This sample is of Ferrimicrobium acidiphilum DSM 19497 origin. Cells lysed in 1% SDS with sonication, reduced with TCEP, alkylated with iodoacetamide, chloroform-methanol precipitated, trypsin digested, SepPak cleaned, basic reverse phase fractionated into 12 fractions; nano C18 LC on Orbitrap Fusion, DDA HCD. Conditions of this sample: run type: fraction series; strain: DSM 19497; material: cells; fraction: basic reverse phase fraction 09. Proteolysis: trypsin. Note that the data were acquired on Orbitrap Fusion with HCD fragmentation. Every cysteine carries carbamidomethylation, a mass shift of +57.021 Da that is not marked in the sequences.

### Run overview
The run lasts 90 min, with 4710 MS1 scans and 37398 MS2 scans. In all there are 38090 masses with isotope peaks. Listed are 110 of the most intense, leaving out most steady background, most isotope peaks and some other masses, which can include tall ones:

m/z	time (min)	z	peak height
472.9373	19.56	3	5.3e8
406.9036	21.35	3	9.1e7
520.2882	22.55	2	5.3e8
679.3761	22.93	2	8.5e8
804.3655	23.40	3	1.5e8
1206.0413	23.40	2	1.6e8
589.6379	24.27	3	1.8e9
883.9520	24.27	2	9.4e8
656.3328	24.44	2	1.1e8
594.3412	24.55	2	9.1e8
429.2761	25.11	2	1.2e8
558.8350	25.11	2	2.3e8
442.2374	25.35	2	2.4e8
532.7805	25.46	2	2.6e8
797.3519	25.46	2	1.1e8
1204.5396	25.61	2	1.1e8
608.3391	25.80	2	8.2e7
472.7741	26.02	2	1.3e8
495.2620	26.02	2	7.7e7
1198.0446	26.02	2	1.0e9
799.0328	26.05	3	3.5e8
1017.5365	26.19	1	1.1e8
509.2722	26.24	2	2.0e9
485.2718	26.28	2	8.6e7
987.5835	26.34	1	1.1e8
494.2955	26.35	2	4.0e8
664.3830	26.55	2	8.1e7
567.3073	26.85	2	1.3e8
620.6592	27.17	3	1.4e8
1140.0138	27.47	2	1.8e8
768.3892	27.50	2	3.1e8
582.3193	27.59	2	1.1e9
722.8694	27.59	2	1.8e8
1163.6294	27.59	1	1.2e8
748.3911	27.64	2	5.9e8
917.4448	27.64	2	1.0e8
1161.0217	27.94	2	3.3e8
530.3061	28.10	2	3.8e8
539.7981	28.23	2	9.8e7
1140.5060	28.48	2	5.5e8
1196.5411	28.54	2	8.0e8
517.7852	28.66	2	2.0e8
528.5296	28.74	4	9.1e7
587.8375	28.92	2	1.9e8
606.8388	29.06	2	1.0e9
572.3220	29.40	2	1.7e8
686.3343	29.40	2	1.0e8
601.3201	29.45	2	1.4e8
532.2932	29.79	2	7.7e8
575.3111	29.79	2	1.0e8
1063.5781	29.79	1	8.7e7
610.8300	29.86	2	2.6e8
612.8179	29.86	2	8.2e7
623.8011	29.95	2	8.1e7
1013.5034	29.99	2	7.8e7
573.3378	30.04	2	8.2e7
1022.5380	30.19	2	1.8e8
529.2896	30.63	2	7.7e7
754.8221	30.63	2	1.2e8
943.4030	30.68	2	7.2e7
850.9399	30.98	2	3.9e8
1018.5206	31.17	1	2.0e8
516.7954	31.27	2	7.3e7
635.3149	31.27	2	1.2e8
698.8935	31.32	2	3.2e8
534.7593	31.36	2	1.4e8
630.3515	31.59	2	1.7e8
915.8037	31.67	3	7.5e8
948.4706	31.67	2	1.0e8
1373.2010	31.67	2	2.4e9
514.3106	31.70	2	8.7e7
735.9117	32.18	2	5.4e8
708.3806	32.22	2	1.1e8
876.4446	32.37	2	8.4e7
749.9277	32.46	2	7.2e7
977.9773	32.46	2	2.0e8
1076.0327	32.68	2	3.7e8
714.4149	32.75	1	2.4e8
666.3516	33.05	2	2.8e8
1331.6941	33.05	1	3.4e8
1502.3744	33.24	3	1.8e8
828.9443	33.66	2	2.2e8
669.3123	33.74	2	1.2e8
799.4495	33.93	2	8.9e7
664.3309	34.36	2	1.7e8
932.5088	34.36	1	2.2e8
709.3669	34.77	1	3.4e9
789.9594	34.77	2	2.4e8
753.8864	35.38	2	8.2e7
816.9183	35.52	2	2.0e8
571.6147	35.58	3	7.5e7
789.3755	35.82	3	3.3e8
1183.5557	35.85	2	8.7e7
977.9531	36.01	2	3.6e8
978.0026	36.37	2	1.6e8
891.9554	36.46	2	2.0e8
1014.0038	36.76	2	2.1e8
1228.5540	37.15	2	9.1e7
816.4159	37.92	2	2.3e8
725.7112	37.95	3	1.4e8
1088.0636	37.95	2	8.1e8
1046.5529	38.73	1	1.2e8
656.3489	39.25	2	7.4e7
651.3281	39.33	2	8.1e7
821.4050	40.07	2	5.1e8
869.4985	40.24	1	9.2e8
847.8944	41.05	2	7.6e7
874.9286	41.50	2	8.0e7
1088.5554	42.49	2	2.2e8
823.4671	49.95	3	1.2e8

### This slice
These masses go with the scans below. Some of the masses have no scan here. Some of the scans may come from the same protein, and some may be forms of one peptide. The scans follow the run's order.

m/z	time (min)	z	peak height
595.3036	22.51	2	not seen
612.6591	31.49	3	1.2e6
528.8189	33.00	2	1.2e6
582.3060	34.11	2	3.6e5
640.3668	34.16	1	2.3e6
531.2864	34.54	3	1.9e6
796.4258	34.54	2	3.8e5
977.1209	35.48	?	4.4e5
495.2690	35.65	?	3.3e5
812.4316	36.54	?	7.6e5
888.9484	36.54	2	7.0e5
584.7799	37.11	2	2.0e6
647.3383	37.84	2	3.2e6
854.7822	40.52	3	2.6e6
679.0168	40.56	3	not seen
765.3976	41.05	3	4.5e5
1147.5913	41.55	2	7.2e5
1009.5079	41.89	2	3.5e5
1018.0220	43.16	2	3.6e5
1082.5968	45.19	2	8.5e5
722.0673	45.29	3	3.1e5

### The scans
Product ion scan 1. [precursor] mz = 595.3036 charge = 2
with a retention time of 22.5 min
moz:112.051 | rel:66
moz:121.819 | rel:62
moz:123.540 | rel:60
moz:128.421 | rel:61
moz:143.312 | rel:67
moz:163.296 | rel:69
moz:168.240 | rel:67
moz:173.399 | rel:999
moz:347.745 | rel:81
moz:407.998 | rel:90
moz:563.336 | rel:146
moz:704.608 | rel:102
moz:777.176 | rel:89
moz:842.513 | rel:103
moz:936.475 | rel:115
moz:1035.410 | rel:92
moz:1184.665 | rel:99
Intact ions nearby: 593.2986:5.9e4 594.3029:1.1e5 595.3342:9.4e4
Sequence: unassigned

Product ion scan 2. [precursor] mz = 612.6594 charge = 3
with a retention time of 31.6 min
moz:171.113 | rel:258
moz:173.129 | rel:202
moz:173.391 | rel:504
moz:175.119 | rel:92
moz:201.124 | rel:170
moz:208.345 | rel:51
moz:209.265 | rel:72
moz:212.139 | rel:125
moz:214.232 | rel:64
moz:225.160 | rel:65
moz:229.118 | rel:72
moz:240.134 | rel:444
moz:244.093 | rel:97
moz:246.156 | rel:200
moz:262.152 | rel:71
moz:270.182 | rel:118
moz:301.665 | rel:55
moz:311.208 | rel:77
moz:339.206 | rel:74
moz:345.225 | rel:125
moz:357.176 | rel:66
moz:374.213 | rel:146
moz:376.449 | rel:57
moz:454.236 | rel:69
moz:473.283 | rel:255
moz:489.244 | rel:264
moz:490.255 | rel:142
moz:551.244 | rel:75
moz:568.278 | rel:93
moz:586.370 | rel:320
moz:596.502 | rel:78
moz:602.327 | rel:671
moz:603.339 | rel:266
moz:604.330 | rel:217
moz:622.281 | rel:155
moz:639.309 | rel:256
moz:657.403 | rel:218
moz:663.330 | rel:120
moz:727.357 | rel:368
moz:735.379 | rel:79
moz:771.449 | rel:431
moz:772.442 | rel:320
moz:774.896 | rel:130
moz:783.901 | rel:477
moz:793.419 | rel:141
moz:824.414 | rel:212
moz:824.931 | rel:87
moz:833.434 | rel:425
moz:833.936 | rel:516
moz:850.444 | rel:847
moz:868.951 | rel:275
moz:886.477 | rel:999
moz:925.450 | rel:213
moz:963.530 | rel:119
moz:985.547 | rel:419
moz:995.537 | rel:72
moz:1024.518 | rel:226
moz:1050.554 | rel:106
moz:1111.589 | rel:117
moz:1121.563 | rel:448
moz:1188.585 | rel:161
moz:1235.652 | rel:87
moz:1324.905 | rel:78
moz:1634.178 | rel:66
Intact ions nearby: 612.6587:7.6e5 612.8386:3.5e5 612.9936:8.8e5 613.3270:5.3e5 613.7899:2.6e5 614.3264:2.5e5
Sequence: VAVLGAHSDVDGILDQAR
Match probability: 0.99
Close rivals: none in contention
From: 1-deoxy-D-xylulose 5-phosphate reductoisomerase (dxr, A0A0D8FWS6)
Fragment matches: b2+ at 171.113, y1+ at 175.119, int(LD-CO) at 201.124, int(LD) at 229.118, int(DQ) at 244.093, y2+ at 246.156, b3+ at 270.182, y5++ at 301.665, int(LDQ) at 357.176, y3+ at 374.213, y4+ at 489.244, y5+ at 602.327, y12++ at 663.330, y14++ at 727.357, y15-H2O++ at 774.896, y15++ at 783.901, y16++ at 833.434, y16++ M+1 at 833.936, b9+ at 850.444, y17++ at 868.951, b12+ at 1121.563, y11+ at 1188.585

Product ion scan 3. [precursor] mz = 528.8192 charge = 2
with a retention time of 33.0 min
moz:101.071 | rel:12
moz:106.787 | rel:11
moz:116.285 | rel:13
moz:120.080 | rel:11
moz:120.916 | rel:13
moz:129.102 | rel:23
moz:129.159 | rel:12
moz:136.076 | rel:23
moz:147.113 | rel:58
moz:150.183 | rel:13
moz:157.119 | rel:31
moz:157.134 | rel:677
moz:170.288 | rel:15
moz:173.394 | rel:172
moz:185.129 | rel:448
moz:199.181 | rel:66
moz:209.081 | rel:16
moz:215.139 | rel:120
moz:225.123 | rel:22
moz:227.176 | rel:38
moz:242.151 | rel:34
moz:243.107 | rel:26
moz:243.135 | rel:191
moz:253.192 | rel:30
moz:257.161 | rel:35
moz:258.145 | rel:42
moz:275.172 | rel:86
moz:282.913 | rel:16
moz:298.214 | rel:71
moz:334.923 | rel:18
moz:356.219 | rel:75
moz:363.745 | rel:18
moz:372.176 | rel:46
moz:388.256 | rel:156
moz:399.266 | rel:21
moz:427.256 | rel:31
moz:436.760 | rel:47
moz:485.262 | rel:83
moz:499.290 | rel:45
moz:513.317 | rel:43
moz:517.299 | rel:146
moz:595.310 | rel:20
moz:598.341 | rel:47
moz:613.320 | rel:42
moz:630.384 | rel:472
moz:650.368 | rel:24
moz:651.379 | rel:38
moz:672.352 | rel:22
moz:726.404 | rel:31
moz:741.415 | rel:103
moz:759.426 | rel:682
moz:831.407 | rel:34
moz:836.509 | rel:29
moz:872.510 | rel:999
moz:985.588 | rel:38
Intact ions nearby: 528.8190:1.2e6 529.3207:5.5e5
Sequence: ALLELELQK
Match probability: 0.99
Close rivals: none in contention
From: RNA polymerase sigma factor (sigR, A0A0D8FUK9)
Fragment matches: imm Q at 101.071, y1-H2O+ at 129.102, y1+ at 147.113, a2+ at 157.134, b2+ at 185.129, int(LL-CO) at 199.181, int(LE-CO) at 215.139, int(LE-H2O) at 225.123, int(LL) at 227.176, int(LQ) at 242.151, int(LE) at 243.135, y2-H2O+ at 257.161, y2-NH3+ at 258.145, y2+ at 275.172, b3+ at 298.214, int(LLE) at 356.219, int(ELE) at 372.176, y3+ at 388.256, b4+ at 427.256, y7++ at 436.760, int(LELE) at 485.262, y4-H2O+ at 499.290, y4+ at 517.299, y5+ at 630.384, b6-H2O+ at 651.379, y6-H2O+ at 741.415, y6+ at 759.426, y7+ at 872.510, y8+ at 985.588

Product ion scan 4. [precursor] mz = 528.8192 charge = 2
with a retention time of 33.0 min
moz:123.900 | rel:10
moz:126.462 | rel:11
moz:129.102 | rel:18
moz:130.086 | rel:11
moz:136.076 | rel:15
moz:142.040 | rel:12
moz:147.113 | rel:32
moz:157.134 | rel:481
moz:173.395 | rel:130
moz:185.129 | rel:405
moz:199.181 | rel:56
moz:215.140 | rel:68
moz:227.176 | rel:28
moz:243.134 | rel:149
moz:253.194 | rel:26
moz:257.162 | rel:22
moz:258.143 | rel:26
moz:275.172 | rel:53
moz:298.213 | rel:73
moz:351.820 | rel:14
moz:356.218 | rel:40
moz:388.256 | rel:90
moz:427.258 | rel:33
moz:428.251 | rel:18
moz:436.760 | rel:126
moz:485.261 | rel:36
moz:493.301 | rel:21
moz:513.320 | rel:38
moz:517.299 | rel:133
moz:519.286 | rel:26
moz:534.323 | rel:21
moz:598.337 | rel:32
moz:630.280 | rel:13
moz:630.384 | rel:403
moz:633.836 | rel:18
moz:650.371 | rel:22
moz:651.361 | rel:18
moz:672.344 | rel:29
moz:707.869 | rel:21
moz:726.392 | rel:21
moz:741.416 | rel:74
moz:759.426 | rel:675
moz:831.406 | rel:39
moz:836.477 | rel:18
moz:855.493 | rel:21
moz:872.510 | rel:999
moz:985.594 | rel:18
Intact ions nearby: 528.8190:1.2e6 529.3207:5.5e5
Same precursor as scan 3 and at about the same time. Recurring here: that scan's y2+, y3+, y4+, y5+, y6+, y7+, y7++ and y8+.
Sequence: ALLELELQK
Match probability: 0.99
Close rivals: none in contention
From: RNA polymerase sigma factor (sigR, A0A0D8FUK9)
Fragment matches: y1-H2O+ at 129.102, y1-NH3+ at 130.086, y1+ at 147.113, a2+ at 157.134, b2+ at 185.129, int(LL-CO) at 199.181, int(LE-CO) at 215.140, int(LL) at 227.176, int(LE) at 243.134, y2-H2O+ at 257.162, y2-NH3+ at 258.143, y2+ at 275.172, b3+ at 298.213, int(LLE) at 356.218, y3+ at 388.256, b4+ at 427.258, y7++ at 436.760, int(LELE) at 485.261, y8++ at 493.301, y4+ at 517.299, y5+ at 630.384, y6-H2O+ at 741.416, y6+ at 759.426, y7+ at 872.510, y8+ at 985.594

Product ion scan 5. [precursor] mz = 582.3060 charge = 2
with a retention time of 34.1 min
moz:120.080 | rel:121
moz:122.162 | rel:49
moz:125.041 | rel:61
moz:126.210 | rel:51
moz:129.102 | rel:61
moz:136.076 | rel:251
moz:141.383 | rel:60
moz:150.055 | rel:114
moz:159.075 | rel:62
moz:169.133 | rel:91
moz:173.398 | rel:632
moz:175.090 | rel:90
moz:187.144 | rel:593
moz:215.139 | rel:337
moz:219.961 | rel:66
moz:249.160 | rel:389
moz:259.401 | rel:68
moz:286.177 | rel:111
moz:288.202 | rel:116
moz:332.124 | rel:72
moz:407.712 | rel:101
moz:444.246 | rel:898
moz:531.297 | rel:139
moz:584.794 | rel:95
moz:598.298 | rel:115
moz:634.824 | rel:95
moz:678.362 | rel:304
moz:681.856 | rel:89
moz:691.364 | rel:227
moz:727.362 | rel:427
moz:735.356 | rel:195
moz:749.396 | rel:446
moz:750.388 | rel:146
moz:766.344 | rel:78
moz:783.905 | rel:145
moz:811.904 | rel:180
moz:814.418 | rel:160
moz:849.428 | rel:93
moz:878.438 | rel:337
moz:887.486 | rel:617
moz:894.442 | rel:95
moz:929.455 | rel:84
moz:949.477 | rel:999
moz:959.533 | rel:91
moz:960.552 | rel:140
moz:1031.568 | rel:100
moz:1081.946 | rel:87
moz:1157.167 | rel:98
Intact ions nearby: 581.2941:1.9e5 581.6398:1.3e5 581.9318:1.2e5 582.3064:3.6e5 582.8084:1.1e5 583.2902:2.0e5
Sequence: TLAEAFQDLR
Match probability: 0.99
Close rivals: none in contention
From: DUF262 domain-containing protein (FEAC_28740, A0A0D8FQI6)
Fragment matches: imm F at 120.080, a2+ at 187.144, b2+ at 215.139, b3+ at 286.177, y2+ at 288.202, y5+ at 678.362, y6+ at 749.396, y7+ at 878.438, y8+ at 949.477

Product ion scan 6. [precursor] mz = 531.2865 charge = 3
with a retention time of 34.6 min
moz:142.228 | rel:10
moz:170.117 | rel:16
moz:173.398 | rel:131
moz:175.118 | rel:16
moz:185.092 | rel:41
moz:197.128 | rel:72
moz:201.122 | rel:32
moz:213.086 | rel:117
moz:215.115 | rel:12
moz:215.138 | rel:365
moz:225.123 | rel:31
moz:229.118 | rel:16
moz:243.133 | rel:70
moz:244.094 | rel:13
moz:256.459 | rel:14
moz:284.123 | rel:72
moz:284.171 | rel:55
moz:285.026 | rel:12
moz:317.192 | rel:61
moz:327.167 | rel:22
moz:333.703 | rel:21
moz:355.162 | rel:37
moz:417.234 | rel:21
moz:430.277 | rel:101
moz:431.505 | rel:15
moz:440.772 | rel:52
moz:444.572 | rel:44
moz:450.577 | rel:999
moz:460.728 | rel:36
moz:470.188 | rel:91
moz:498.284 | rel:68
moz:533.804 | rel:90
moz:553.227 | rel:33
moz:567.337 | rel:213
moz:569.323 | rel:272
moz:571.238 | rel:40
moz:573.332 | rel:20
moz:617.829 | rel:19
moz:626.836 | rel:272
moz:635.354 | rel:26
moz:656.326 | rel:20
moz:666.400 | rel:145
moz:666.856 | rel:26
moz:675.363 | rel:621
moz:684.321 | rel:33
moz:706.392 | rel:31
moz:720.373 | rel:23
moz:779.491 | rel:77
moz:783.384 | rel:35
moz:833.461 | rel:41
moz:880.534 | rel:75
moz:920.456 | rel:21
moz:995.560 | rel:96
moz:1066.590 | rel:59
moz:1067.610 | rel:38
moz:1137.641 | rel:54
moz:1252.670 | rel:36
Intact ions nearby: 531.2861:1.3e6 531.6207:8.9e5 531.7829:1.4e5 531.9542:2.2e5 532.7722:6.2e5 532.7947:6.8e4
Sequence: EIPDAADTLVHLAAR
Match probability: 0.99
Close rivals: none in contention
From: UDP-glucose 4-epimerase (galE, A0A0D8FXQ9)
Fragment matches: y1+ at 175.118, int(PD-CO) at 185.092, int(PD) at 213.086, a2+ at 215.138, b2-H2O+ at 225.123, b2+ at 243.133, int(PDA) at 284.123, y5++ at 284.171, y3+ at 317.192, y6++ at 333.703, int(PDAA) at 355.162, y4+ at 430.277, y8++ at 440.772, y13+++ at 450.577, int(PDAAD) at 470.188, y9++ at 498.284, y10++ at 533.804, y5+ at 567.337, y11++ at 569.323, int(PDAADT) at 571.238, y12-H2O++ at 617.829, y12++ at 626.836, y6+ at 666.400, y13-NH3++ at 666.856, y13++ at 675.363, y7+ at 779.491, y8+ at 880.534, y9+ at 995.560, y10+ at 1066.590, y11+ at 1137.641, y12+ at 1252.670

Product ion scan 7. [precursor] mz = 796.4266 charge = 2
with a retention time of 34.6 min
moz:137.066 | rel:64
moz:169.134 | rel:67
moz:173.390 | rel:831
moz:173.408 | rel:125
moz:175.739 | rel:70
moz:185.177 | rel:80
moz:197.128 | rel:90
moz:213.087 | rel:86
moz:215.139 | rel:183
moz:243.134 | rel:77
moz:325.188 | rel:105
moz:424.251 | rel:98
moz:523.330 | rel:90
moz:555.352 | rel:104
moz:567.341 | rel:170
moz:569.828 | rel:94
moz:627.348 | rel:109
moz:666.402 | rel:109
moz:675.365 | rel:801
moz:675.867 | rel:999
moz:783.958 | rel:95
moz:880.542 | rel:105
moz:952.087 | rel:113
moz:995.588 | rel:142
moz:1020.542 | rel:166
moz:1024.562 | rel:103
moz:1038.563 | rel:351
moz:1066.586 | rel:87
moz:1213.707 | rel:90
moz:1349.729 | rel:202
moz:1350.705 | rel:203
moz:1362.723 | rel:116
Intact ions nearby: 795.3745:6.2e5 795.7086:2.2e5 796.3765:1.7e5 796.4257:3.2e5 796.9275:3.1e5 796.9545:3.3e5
Same neutral mass as scan 6, at another charge and at about the same time. Recurring here: that scan's b2+, y5+, y6+, y8+, y10+ and y13++.
Sequence: EIPDAADTLVHLAAR
Match probability: 0.90
Close rivals: none in contention
From: UDP-glucose 4-epimerase (galE, A0A0D8FXQ9)
Fragment matches: a2+ at 215.139, b2+ at 243.134, y5+ at 567.341, y6+ at 666.402, y13++ at 675.365, y13++ M+1 at 675.867, y8+ at 880.542, y10+ at 1066.586, y13+ at 1349.729

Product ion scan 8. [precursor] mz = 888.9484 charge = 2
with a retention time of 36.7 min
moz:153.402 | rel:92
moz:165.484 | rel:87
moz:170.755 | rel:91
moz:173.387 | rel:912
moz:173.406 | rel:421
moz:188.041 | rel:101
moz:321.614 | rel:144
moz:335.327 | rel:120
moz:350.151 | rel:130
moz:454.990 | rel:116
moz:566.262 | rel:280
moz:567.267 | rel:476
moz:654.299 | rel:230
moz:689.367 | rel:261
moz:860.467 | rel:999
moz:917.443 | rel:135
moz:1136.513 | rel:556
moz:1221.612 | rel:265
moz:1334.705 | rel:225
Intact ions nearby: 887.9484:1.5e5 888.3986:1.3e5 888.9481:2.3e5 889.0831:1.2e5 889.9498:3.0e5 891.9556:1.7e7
Sequence: EIAEIM(+15.99)DVPLGTVMSR
Match probability: 0.60
Close rivals: none in contention
From: RNA polymerase sigma factor (sigR, A0A0D8FUK9), if the peptide is right
Fragment matches: y8+ at 860.467, b8+ at 917.443, y11+ at 1221.612, y12+ at 1334.705

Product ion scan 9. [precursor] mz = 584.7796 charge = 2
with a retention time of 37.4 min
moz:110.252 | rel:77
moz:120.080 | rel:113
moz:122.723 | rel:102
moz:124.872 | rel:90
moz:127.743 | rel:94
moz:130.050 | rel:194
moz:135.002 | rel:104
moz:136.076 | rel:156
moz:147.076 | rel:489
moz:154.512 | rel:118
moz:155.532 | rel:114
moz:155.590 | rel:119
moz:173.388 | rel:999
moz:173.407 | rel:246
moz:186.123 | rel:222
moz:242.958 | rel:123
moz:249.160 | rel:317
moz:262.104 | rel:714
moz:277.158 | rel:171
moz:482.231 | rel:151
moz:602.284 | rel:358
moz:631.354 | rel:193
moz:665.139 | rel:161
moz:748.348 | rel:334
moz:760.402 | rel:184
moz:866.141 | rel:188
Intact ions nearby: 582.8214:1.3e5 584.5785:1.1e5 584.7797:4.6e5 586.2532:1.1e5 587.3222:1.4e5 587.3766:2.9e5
Sequence: no peptide assigned

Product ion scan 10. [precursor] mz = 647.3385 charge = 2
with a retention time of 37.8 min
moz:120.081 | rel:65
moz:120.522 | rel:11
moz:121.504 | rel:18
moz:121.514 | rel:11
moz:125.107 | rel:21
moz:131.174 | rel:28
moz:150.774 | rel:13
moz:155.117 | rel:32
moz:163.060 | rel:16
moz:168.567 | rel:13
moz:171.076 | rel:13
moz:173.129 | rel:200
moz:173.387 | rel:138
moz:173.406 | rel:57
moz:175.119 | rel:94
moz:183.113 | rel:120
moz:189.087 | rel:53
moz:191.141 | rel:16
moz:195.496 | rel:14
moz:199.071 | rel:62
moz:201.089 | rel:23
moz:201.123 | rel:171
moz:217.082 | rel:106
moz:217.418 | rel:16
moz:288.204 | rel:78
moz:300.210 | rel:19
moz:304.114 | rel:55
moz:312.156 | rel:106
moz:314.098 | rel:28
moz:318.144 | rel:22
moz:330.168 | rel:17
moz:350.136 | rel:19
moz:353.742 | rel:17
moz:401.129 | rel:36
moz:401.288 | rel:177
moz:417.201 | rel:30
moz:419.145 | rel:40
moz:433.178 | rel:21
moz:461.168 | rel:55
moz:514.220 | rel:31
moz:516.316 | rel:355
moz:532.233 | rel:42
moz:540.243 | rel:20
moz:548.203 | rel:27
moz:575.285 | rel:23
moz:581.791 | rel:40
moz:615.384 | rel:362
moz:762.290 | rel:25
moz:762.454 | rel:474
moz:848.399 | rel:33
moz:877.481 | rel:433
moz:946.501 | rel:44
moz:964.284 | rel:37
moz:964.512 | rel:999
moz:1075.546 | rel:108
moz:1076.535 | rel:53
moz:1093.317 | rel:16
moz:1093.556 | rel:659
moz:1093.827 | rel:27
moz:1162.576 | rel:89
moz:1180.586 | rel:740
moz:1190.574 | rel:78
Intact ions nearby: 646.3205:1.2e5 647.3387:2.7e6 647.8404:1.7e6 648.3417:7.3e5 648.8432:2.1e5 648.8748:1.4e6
Sequence: LSQ(+0.98)SDFVDIIR
Match probability: 0.99
Close rivals: none in contention
From: DUF262 domain-containing protein (FEAC_28740, A0A0D8FQI6)
Fragment matches: imm F at 120.081, a2+ at 173.129, y1+ at 175.119, b2-H2O+ at 183.113, int(SQ(+0.98)-CO) at 189.087, int(SQ(+0.98)-H2O) at 199.071, b2+ at 201.123, int(SQ(+0.98)) at 217.082, y2+ at 288.204, int(SQ(+0.98)S) at 304.114, b3-H2O+ at 312.156, b3+ at 330.168, int(SDF) at 350.136, y3+ at 401.288, b4+ at 417.201, int(SQ(+0.98)SD) at 419.145, b5-H2O+ at 514.220, y4+ at 516.316, y10-H2O++ at 581.791, y5+ at 615.384, y6+ at 762.454, y7+ at 877.481, y8-H2O+ at 946.501, y8+ at 964.512, y9-H2O+ at 1075.546, y9-NH3+ at 1076.535, y9+ at 1093.556, y10-H2O+ at 1162.576, y10+ at 1180.586

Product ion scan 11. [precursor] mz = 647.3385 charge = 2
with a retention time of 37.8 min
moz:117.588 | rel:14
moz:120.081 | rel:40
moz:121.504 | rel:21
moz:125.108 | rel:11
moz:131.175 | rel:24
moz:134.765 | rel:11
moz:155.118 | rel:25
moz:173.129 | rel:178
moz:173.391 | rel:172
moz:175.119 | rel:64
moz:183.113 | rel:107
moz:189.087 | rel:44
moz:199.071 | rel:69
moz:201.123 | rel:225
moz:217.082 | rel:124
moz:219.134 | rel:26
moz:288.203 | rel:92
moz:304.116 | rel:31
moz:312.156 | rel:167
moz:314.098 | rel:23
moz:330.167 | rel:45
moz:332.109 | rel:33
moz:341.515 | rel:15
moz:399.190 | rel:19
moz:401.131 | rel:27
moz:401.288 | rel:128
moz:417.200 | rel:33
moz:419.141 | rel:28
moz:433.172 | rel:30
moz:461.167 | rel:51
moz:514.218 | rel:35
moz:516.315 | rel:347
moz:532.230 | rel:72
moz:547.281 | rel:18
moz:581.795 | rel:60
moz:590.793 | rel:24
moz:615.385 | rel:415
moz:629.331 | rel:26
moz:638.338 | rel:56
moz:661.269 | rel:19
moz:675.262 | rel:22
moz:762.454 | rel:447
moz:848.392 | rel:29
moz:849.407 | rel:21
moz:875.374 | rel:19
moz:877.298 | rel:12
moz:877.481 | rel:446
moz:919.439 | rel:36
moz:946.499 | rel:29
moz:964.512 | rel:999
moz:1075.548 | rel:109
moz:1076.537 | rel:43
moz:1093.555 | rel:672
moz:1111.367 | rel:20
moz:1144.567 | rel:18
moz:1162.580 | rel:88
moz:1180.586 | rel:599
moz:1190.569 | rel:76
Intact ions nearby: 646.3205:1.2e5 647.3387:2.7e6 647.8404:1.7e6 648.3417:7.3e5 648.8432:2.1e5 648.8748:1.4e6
The same precursor as scan 10 and at about the same time. Recurring here: that scan's y3+, y4+, y5+, y6+, y7+, y8+, y9+ and y10+.
Sequence: LSQ(+0.98)SDFVDIIR
Match probability: 0.99
Close rivals: none in contention
From: DUF262 domain-containing protein (FEAC_28740, A0A0D8FQI6)
Fragment matches: imm F at 120.081, a2+ at 173.129, y1+ at 175.119, b2-H2O+ at 183.113, int(SQ(+0.98)-CO) at 189.087, int(SQ(+0.98)-H2O) at 199.071, b2+ at 201.123, int(SQ(+0.98)) at 217.082, y2+ at 288.203, int(SQ(+0.98)S) at 304.116, b3-H2O+ at 312.156, int(Q(+0.98)SD-H2O) at 314.098, b3+ at 330.167, int(Q(+0.98)SD) at 332.109, b4-H2O+ at 399.190, y3+ at 401.288, b4+ at 417.200, int(SQ(+0.98)SD) at 419.141, b5-H2O+ at 514.218, y4+ at 516.315, b5+ at 532.230, y9++ at 547.281, y10-H2O++ at 581.795, y10++ at 590.793, y5+ at 615.385, p-H2O++ at 638.338, y6+ at 762.454, b8-H2O+ at 875.374, y7+ at 877.481, y8-H2O+ at 946.499, y8+ at 964.512, y9-H2O+ at 1075.548, y9-NH3+ at 1076.537, y9+ at 1093.555, y10-H2O+ at 1162.580, y10+ at 1180.586

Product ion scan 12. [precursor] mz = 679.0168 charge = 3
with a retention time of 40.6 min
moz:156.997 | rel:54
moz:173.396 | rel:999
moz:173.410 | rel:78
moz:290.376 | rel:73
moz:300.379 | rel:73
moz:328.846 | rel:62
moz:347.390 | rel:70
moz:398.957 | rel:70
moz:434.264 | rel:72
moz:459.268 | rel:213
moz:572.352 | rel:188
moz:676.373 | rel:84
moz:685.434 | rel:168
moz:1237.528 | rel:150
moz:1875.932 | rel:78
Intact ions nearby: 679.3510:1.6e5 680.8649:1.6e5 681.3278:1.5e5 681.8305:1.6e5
Sequence: YGGTEITVDGEDLLILNGR
Match probability: 0.60
Close rivals: none in contention
From: Co-chaperonin GroES (groS1, A0A0D8FX15), if the peptide is right
Fragment matches: y4+ at 459.268, y5+ at 572.352, y6+ at 685.434, b12+ at 1237.528

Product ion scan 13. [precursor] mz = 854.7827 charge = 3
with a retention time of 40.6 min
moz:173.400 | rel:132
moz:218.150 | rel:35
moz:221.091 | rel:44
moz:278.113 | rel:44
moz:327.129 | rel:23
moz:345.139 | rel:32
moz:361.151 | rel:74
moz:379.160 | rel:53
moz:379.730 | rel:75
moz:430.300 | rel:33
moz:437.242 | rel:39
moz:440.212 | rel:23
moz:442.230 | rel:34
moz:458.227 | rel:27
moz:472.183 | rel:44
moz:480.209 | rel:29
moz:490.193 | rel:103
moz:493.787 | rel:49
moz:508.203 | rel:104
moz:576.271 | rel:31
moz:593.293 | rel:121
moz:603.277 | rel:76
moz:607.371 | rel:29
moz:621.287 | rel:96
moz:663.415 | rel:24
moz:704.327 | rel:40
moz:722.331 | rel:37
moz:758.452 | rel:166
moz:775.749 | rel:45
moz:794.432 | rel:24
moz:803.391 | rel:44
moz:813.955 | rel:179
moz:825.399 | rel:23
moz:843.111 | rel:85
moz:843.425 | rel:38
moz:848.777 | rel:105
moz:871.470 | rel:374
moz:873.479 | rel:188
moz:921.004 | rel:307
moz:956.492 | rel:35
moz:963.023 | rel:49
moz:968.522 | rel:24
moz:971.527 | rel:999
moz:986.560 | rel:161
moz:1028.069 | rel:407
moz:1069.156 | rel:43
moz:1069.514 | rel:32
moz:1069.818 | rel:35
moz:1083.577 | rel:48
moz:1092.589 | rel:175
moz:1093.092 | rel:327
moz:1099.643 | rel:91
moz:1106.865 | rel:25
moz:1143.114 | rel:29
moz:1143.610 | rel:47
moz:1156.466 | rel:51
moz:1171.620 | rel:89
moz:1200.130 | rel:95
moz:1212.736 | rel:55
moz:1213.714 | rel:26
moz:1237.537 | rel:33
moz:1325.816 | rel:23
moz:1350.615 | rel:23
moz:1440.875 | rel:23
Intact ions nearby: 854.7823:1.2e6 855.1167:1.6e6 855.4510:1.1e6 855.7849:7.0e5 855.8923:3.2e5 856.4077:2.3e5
Sequence: YGGTEITVDGEDLLILN(+0.98)GRDVLAK
Match probability: 0.99
Close rivals: none in contention
From: Co-chaperonin GroES (groS1, A0A0D8FX15)
Fragment matches: y2+ at 218.150, b2+ at 221.091, b3+ at 278.113, int(GGTE) at 345.139, b4-H2O+ at 361.151, b4+ at 379.160, y7++ at 379.730, y4+ at 430.300, y8++ at 437.242, a5+ at 480.209, b5-H2O+ at 490.193, y9++ at 493.787, b5+ at 508.203, a6+ at 593.293, b6-H2O+ at 603.277, b6+ at 621.287, y12++ at 663.415, b7-H2O+ at 704.327, b7+ at 722.331, y7+ at 758.452, b8-H2O+ at 803.391, y15++ at 813.955, p-H2O+++ at 848.777, y16++ at 871.470, y8+ at 873.479, y17++ at 921.004, y18-NH3++ at 963.023, y18++ at 971.527, y9+ at 986.560, y19++ at 1028.069, y20-H2O++ at 1083.577, y20++ at 1092.589, y20++ M+1 at 1093.092, y10+ at 1099.643, y21++ at 1143.114, y21++ M+1 at 1143.610, y22++ at 1171.620, y23++ at 1200.130, y11+ at 1212.736, y12+ at 1325.816, b13+ at 1350.615

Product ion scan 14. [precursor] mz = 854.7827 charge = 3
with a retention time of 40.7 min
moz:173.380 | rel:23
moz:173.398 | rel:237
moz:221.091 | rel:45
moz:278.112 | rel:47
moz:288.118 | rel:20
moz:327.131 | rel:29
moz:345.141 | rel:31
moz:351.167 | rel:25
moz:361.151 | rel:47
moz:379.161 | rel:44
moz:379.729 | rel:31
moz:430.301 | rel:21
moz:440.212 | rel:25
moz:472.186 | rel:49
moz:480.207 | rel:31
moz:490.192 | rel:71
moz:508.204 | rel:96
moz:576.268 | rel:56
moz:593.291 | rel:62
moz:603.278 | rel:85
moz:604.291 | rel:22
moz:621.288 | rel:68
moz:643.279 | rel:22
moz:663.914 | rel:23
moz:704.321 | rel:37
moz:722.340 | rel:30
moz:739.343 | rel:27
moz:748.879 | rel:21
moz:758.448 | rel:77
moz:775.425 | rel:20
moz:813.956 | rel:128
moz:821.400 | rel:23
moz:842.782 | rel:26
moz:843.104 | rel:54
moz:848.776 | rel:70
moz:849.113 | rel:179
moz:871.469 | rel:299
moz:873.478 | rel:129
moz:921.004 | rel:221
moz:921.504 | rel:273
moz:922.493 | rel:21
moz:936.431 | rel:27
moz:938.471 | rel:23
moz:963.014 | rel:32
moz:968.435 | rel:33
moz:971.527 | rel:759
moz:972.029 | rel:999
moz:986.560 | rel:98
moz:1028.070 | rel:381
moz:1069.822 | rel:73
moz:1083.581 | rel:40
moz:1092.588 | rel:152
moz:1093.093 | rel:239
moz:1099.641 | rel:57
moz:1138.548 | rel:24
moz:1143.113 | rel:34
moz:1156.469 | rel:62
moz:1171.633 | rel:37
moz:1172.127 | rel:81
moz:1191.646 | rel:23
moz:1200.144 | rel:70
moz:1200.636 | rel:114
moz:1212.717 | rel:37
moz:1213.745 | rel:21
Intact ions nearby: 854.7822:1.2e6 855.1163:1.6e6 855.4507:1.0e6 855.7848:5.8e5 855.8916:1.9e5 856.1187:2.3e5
Same precursor as scan 13 and at about the same time. Recurring here: scan 13's y16++, y17++, y18++, y19++, y20++, y21++, y22++ and y23++.
Sequence: YGGTEITVDGEDLLILN(+0.98)GRDVLAK
Match probability: 0.99
Close rivals: none in contention
From: Co-chaperonin GroES (groS1, A0A0D8FX15)
Fragment matches: b2+ at 221.091, b3+ at 278.112, int(GTE) at 288.118, int(GGTE) at 345.141, a4+ at 351.167, b4-H2O+ at 361.151, b4+ at 379.161, y7++ at 379.729, y4+ at 430.301, a5+ at 480.207, b5-H2O+ at 490.192, b5+ at 508.204, a6+ at 593.291, b6-H2O+ at 603.278, b6+ at 621.288, b7-H2O+ at 704.321, b7+ at 722.340, y7+ at 758.448, y15++ at 813.956, b8+ at 821.400, p-H2O+++ at 848.776, p-NH3+++ at 849.113, y16++ at 871.469, y8+ at 873.478, y17++ at 921.004, y17++ M+1 at 921.504, b9+ at 936.431, y18-NH3++ at 963.014, y18++ at 971.527, y18++ M+1 at 972.029, y9+ at 986.560, y19++ at 1028.070, y20-H2O++ at 1083.581, y20++ at 1092.588, y20++ M+1 at 1093.093, y10+ at 1099.641, y21++ at 1143.113, y22++ at 1171.633, y22++ M+1 at 1172.127, y23++ at 1200.144, y23++ M+1 at 1200.636, y11+ at 1212.717

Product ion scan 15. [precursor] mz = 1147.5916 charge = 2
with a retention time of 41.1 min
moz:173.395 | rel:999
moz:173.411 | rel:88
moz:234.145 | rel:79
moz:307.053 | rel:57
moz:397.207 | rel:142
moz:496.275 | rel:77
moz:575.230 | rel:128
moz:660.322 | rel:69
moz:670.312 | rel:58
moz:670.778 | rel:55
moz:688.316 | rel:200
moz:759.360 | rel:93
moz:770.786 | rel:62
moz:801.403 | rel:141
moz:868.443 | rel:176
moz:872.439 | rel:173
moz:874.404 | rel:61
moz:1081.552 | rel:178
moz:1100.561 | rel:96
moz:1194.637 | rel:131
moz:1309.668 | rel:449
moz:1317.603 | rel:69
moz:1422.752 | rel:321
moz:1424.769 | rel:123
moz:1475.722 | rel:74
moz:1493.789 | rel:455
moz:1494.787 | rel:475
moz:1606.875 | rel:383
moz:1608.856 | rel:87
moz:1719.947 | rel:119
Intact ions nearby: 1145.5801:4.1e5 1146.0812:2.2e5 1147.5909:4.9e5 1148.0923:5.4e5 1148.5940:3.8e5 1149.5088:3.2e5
Sequence: AESTGEIIALDINVGDTVVYSK
Match probability: 0.99
Close rivals: none in contention
From: Co-chaperonin GroES (groS1, A0A0D8FX15)
Fragment matches: y2+ at 234.145, y3+ at 397.207, y4+ at 496.275, b6+ at 575.230, a7+ at 660.322, b7-H2O+ at 670.312, b7+ at 688.316, b8+ at 801.403, y8+ at 868.443, b9+ at 872.439, y10+ at 1081.552, b11+ at 1100.561, y11+ at 1194.637, y12+ at 1309.668, y13+ at 1422.752, y14+ at 1493.789, y14+ M+1 at 1494.787, y15+ at 1606.875, y16+ at 1719.947

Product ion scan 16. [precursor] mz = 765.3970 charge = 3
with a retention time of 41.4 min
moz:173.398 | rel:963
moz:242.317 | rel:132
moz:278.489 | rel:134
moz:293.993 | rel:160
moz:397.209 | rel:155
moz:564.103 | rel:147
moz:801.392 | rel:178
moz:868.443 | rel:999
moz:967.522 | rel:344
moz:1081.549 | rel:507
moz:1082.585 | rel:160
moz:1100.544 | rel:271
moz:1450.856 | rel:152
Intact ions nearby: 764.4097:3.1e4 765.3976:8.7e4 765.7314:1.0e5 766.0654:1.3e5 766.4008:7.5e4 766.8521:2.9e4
Same neutral mass as scan 15, at another charge and at about the same time. Shared peaks include that scan's b8+, b11+, y3+, y8+ and y10+.
Sequence: AESTGEIIALDINVGDTVVYSK
Match probability: 0.90
Close rivals: none in contention
From: Co-chaperonin GroES (groS1, A0A0D8FX15)
Fragment matches: y3+ at 397.209, b8+ at 801.392, y8+ at 868.443, y9+ at 967.522, y10+ at 1081.549, b11+ at 1100.544

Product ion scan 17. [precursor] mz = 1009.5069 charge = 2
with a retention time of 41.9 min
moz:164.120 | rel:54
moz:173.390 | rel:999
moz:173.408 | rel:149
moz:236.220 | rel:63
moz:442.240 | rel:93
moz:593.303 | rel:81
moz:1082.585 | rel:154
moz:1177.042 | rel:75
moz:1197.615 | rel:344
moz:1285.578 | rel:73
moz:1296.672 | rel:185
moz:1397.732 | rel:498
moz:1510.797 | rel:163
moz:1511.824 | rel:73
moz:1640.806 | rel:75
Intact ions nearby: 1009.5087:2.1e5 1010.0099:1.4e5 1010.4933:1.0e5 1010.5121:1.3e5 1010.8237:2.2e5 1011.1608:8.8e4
Sequence: YGGTEITVDGEDLLILN(-17.03)GR
Match probability: 0.35
Close rivals: none in contention
From: Co-chaperonin GroES (groS1, A0A0D8FX15), if the peptide is right
Fragment matches: y4+ at 442.240, y10+ at 1082.585, y11+ at 1197.615, y12+ at 1296.672, y13+ at 1397.732, y14+ at 1510.797

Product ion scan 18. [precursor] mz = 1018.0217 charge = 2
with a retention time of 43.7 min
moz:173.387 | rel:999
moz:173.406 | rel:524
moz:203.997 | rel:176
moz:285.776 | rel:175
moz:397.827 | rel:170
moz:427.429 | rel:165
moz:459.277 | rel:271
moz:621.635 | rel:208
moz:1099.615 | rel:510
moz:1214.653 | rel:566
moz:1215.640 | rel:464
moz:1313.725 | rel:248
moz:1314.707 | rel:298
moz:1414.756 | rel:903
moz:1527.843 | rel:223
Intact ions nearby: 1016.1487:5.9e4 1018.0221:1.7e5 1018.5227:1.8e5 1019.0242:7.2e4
Sequence: YGGTEITVDGEDLLILNGR
Match probability: 0.90
Close rivals: none in contention
From: Co-chaperonin GroES (groS1, A0A0D8FX15)
Fragment matches: y10+ at 1099.615, y11+ at 1214.653, y12+ at 1313.725, y13+ at 1414.756, y14+ at 1527.843

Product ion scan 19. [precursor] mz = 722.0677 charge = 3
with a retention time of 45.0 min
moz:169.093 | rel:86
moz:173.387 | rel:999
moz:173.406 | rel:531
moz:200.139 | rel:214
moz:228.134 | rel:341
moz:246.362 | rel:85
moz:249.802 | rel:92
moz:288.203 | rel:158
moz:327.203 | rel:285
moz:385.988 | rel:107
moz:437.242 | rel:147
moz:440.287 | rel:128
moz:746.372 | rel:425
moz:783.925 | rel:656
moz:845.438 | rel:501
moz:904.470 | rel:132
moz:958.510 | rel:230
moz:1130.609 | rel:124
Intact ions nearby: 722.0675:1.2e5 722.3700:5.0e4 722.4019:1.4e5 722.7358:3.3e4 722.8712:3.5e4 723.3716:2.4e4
Sequence: NIVIASPPLETALVEVDDIR
Match probability: 0.90
Close rivals: none in contention
From: Phage tail protein (FEAC_07920, A0A0D8FVP6)
Fragment matches: a2+ at 200.139, b2+ at 228.134, y2+ at 288.203, b3+ at 327.203, int(PPLE) at 437.242, b4+ at 440.287, y6+ at 746.372, y14++ at 783.925, y7+ at 845.438, y10+ at 1130.609

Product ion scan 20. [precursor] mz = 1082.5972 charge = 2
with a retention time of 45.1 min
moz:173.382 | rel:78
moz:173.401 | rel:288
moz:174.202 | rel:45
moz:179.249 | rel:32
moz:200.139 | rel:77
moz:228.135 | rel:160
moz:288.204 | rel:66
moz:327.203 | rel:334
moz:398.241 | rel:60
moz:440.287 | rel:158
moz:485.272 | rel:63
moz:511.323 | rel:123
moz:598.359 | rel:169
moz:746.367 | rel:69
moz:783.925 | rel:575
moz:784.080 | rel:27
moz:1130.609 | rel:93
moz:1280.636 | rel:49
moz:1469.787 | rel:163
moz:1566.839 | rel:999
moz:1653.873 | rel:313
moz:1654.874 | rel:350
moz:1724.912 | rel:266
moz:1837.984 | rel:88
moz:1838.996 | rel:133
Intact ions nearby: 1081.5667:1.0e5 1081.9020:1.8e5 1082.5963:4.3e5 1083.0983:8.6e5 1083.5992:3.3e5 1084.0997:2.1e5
Same neutral mass as scan 19, in a different charge state and at about the same time. Recurring here: that scan's b2+, b3+, b4+, y2+, y6+, y10+ and y14++.
Sequence: NIVIASPPLETALVEVDDIR
Match probability: 0.90
Close rivals: none in contention
From: Phage tail protein (FEAC_07920, A0A0D8FVP6)
Fragment matches: a2+ at 200.139, b2+ at 228.135, y2+ at 288.204, b3+ at 327.203, b4+ at 440.287, b5+ at 511.323, b6+ at 598.359, y6+ at 746.367, y14++ at 783.925, y10+ at 1130.609, y13+ at 1469.787, y14+ at 1566.839, y15+ at 1653.873, y15+ M+1 at 1654.874, y16+ at 1724.912, y17+ at 1837.984, y17+ M+1 at 1838.996

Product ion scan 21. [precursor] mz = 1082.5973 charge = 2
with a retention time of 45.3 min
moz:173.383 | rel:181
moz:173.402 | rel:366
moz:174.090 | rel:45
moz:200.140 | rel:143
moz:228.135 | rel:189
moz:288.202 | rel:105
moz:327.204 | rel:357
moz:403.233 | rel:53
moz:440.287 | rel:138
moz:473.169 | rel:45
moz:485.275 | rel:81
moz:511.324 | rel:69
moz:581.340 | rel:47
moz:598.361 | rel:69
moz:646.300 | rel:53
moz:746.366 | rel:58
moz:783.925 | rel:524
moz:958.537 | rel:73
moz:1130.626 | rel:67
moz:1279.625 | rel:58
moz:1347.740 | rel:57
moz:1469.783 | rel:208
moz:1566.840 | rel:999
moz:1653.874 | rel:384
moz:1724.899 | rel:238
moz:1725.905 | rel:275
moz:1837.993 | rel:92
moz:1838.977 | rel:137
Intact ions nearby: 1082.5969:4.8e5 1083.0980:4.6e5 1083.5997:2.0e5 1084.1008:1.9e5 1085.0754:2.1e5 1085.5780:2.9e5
The same precursor as scan 20 and at about the same time. Recurring here: that scan's y2+, y6+, y13+, y14+, y14++, y15+, y16+ and y17+.
Sequence: NIVIASPPLETALVEVDDIR
Match probability: 0.99
Close rivals: none in contention
From: Phage tail protein (FEAC_07920, A0A0D8FVP6)
Fragment matches: a2+ at 200.140, b2+ at 228.135, y2+ at 288.202, b3+ at 327.204, y3+ at 403.233, b4+ at 440.287, b5+ at 511.324, b6+ at 598.361, y6+ at 746.366, y14++ at 783.925, y13+ at 1469.783, y14+ at 1566.840, y15+ at 1653.874, y16+ at 1724.899, y16+ M+1 at 1725.905, y17+ at 1837.993

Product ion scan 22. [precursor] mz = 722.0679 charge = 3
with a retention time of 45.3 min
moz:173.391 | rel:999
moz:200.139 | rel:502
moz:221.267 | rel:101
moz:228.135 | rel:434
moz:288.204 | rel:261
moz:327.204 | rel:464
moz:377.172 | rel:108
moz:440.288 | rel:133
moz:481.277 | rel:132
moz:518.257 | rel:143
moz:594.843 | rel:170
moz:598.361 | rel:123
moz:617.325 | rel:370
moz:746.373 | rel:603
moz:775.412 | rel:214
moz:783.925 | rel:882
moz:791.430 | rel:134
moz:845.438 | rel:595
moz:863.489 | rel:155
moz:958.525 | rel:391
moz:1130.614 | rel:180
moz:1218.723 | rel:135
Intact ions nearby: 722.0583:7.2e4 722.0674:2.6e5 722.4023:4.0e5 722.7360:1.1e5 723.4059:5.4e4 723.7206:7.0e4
Same precursor as scan 19 and at about the same time. Shared peaks include that scan's b2+, b3+, b4+, y2+, y6+, y7+, y10+ and y14++.
Sequence: NIVIASPPLETALVEVDDIR
Match probability: 0.99
Close rivals: none in contention
From: Phage tail protein (FEAC_07920, A0A0D8FVP6)
Fragment matches: a2+ at 200.139, b2+ at 228.135, y2+ at 288.204, b3+ at 327.204, b4+ at 440.288, y4+ at 518.257, b6+ at 598.361, y5+ at 617.325, y6+ at 746.373, y14-NH3++ at 775.412, y14++ at 783.925, y7+ at 845.438, y8+ at 958.525, y10+ at 1130.614

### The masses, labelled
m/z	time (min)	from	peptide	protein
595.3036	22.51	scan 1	not assigned	-
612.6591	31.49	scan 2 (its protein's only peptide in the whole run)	VAVLGAHSDVDGILDQAR	dxr (rests on one peptide)
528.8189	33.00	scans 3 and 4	ALLELELQK	sigR
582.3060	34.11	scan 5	TLAEAFQDLR	DUF262 domain-containing protein (A0A0D8FQI6)
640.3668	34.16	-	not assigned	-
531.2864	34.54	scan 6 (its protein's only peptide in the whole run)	EIPDAADTLVHLAAR	galE (rests on one peptide)
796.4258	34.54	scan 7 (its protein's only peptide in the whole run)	EIPDAADTLVHLAAR	galE (rests on one peptide)
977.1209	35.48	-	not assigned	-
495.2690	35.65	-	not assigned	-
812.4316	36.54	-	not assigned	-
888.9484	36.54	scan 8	EIAEIM(+15.99)DVPLGTVMSR (uncertain)	sigR, if the peptide is right
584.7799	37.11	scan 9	not assigned	-
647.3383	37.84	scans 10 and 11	LSQ(+0.98)SDFVDIIR	DUF262 domain-containing protein (A0A0D8FQI6)
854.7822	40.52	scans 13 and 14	YGGTEITVDGEDLLILN(+0.98)GRDVLAK	groS1
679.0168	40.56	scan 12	YGGTEITVDGEDLLILNGR (uncertain)	groS1, if the peptide is right
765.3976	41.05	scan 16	AESTGEIIALDINVGDTVVYSK	groS1
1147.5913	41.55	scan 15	AESTGEIIALDINVGDTVVYSK	groS1
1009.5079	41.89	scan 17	YGGTEITVDGEDLLILN(-17.03)GR (only a guess)	groS1, if the peptide is right
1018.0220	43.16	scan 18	YGGTEITVDGEDLLILNGR	groS1
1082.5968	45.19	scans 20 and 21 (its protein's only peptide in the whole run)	NIVIASPPLETALVEVDDIR	Phage tail protein (A0A0D8FVP6) (rests on one peptide)
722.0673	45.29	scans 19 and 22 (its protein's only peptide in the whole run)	NIVIASPPLETALVEVDDIR	Phage tail protein (A0A0D8FVP6) (rests on one peptide)

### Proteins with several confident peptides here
- Scans 5, 10 and 11: 2 peptides of DUF262 domain-containing protein (FEAC_28740, A0A0D8FQI6). These scans cover residues 319-328 and 351-361 of its 709 residues.
- Scans 13, 14, 15, 16 and 18: 3 peptides of Co-chaperonin GroES (groS1, A0A0D8FX15). These scans cover residues 49-94 of its 97 residues. Scans 12 and 17 may belong here too.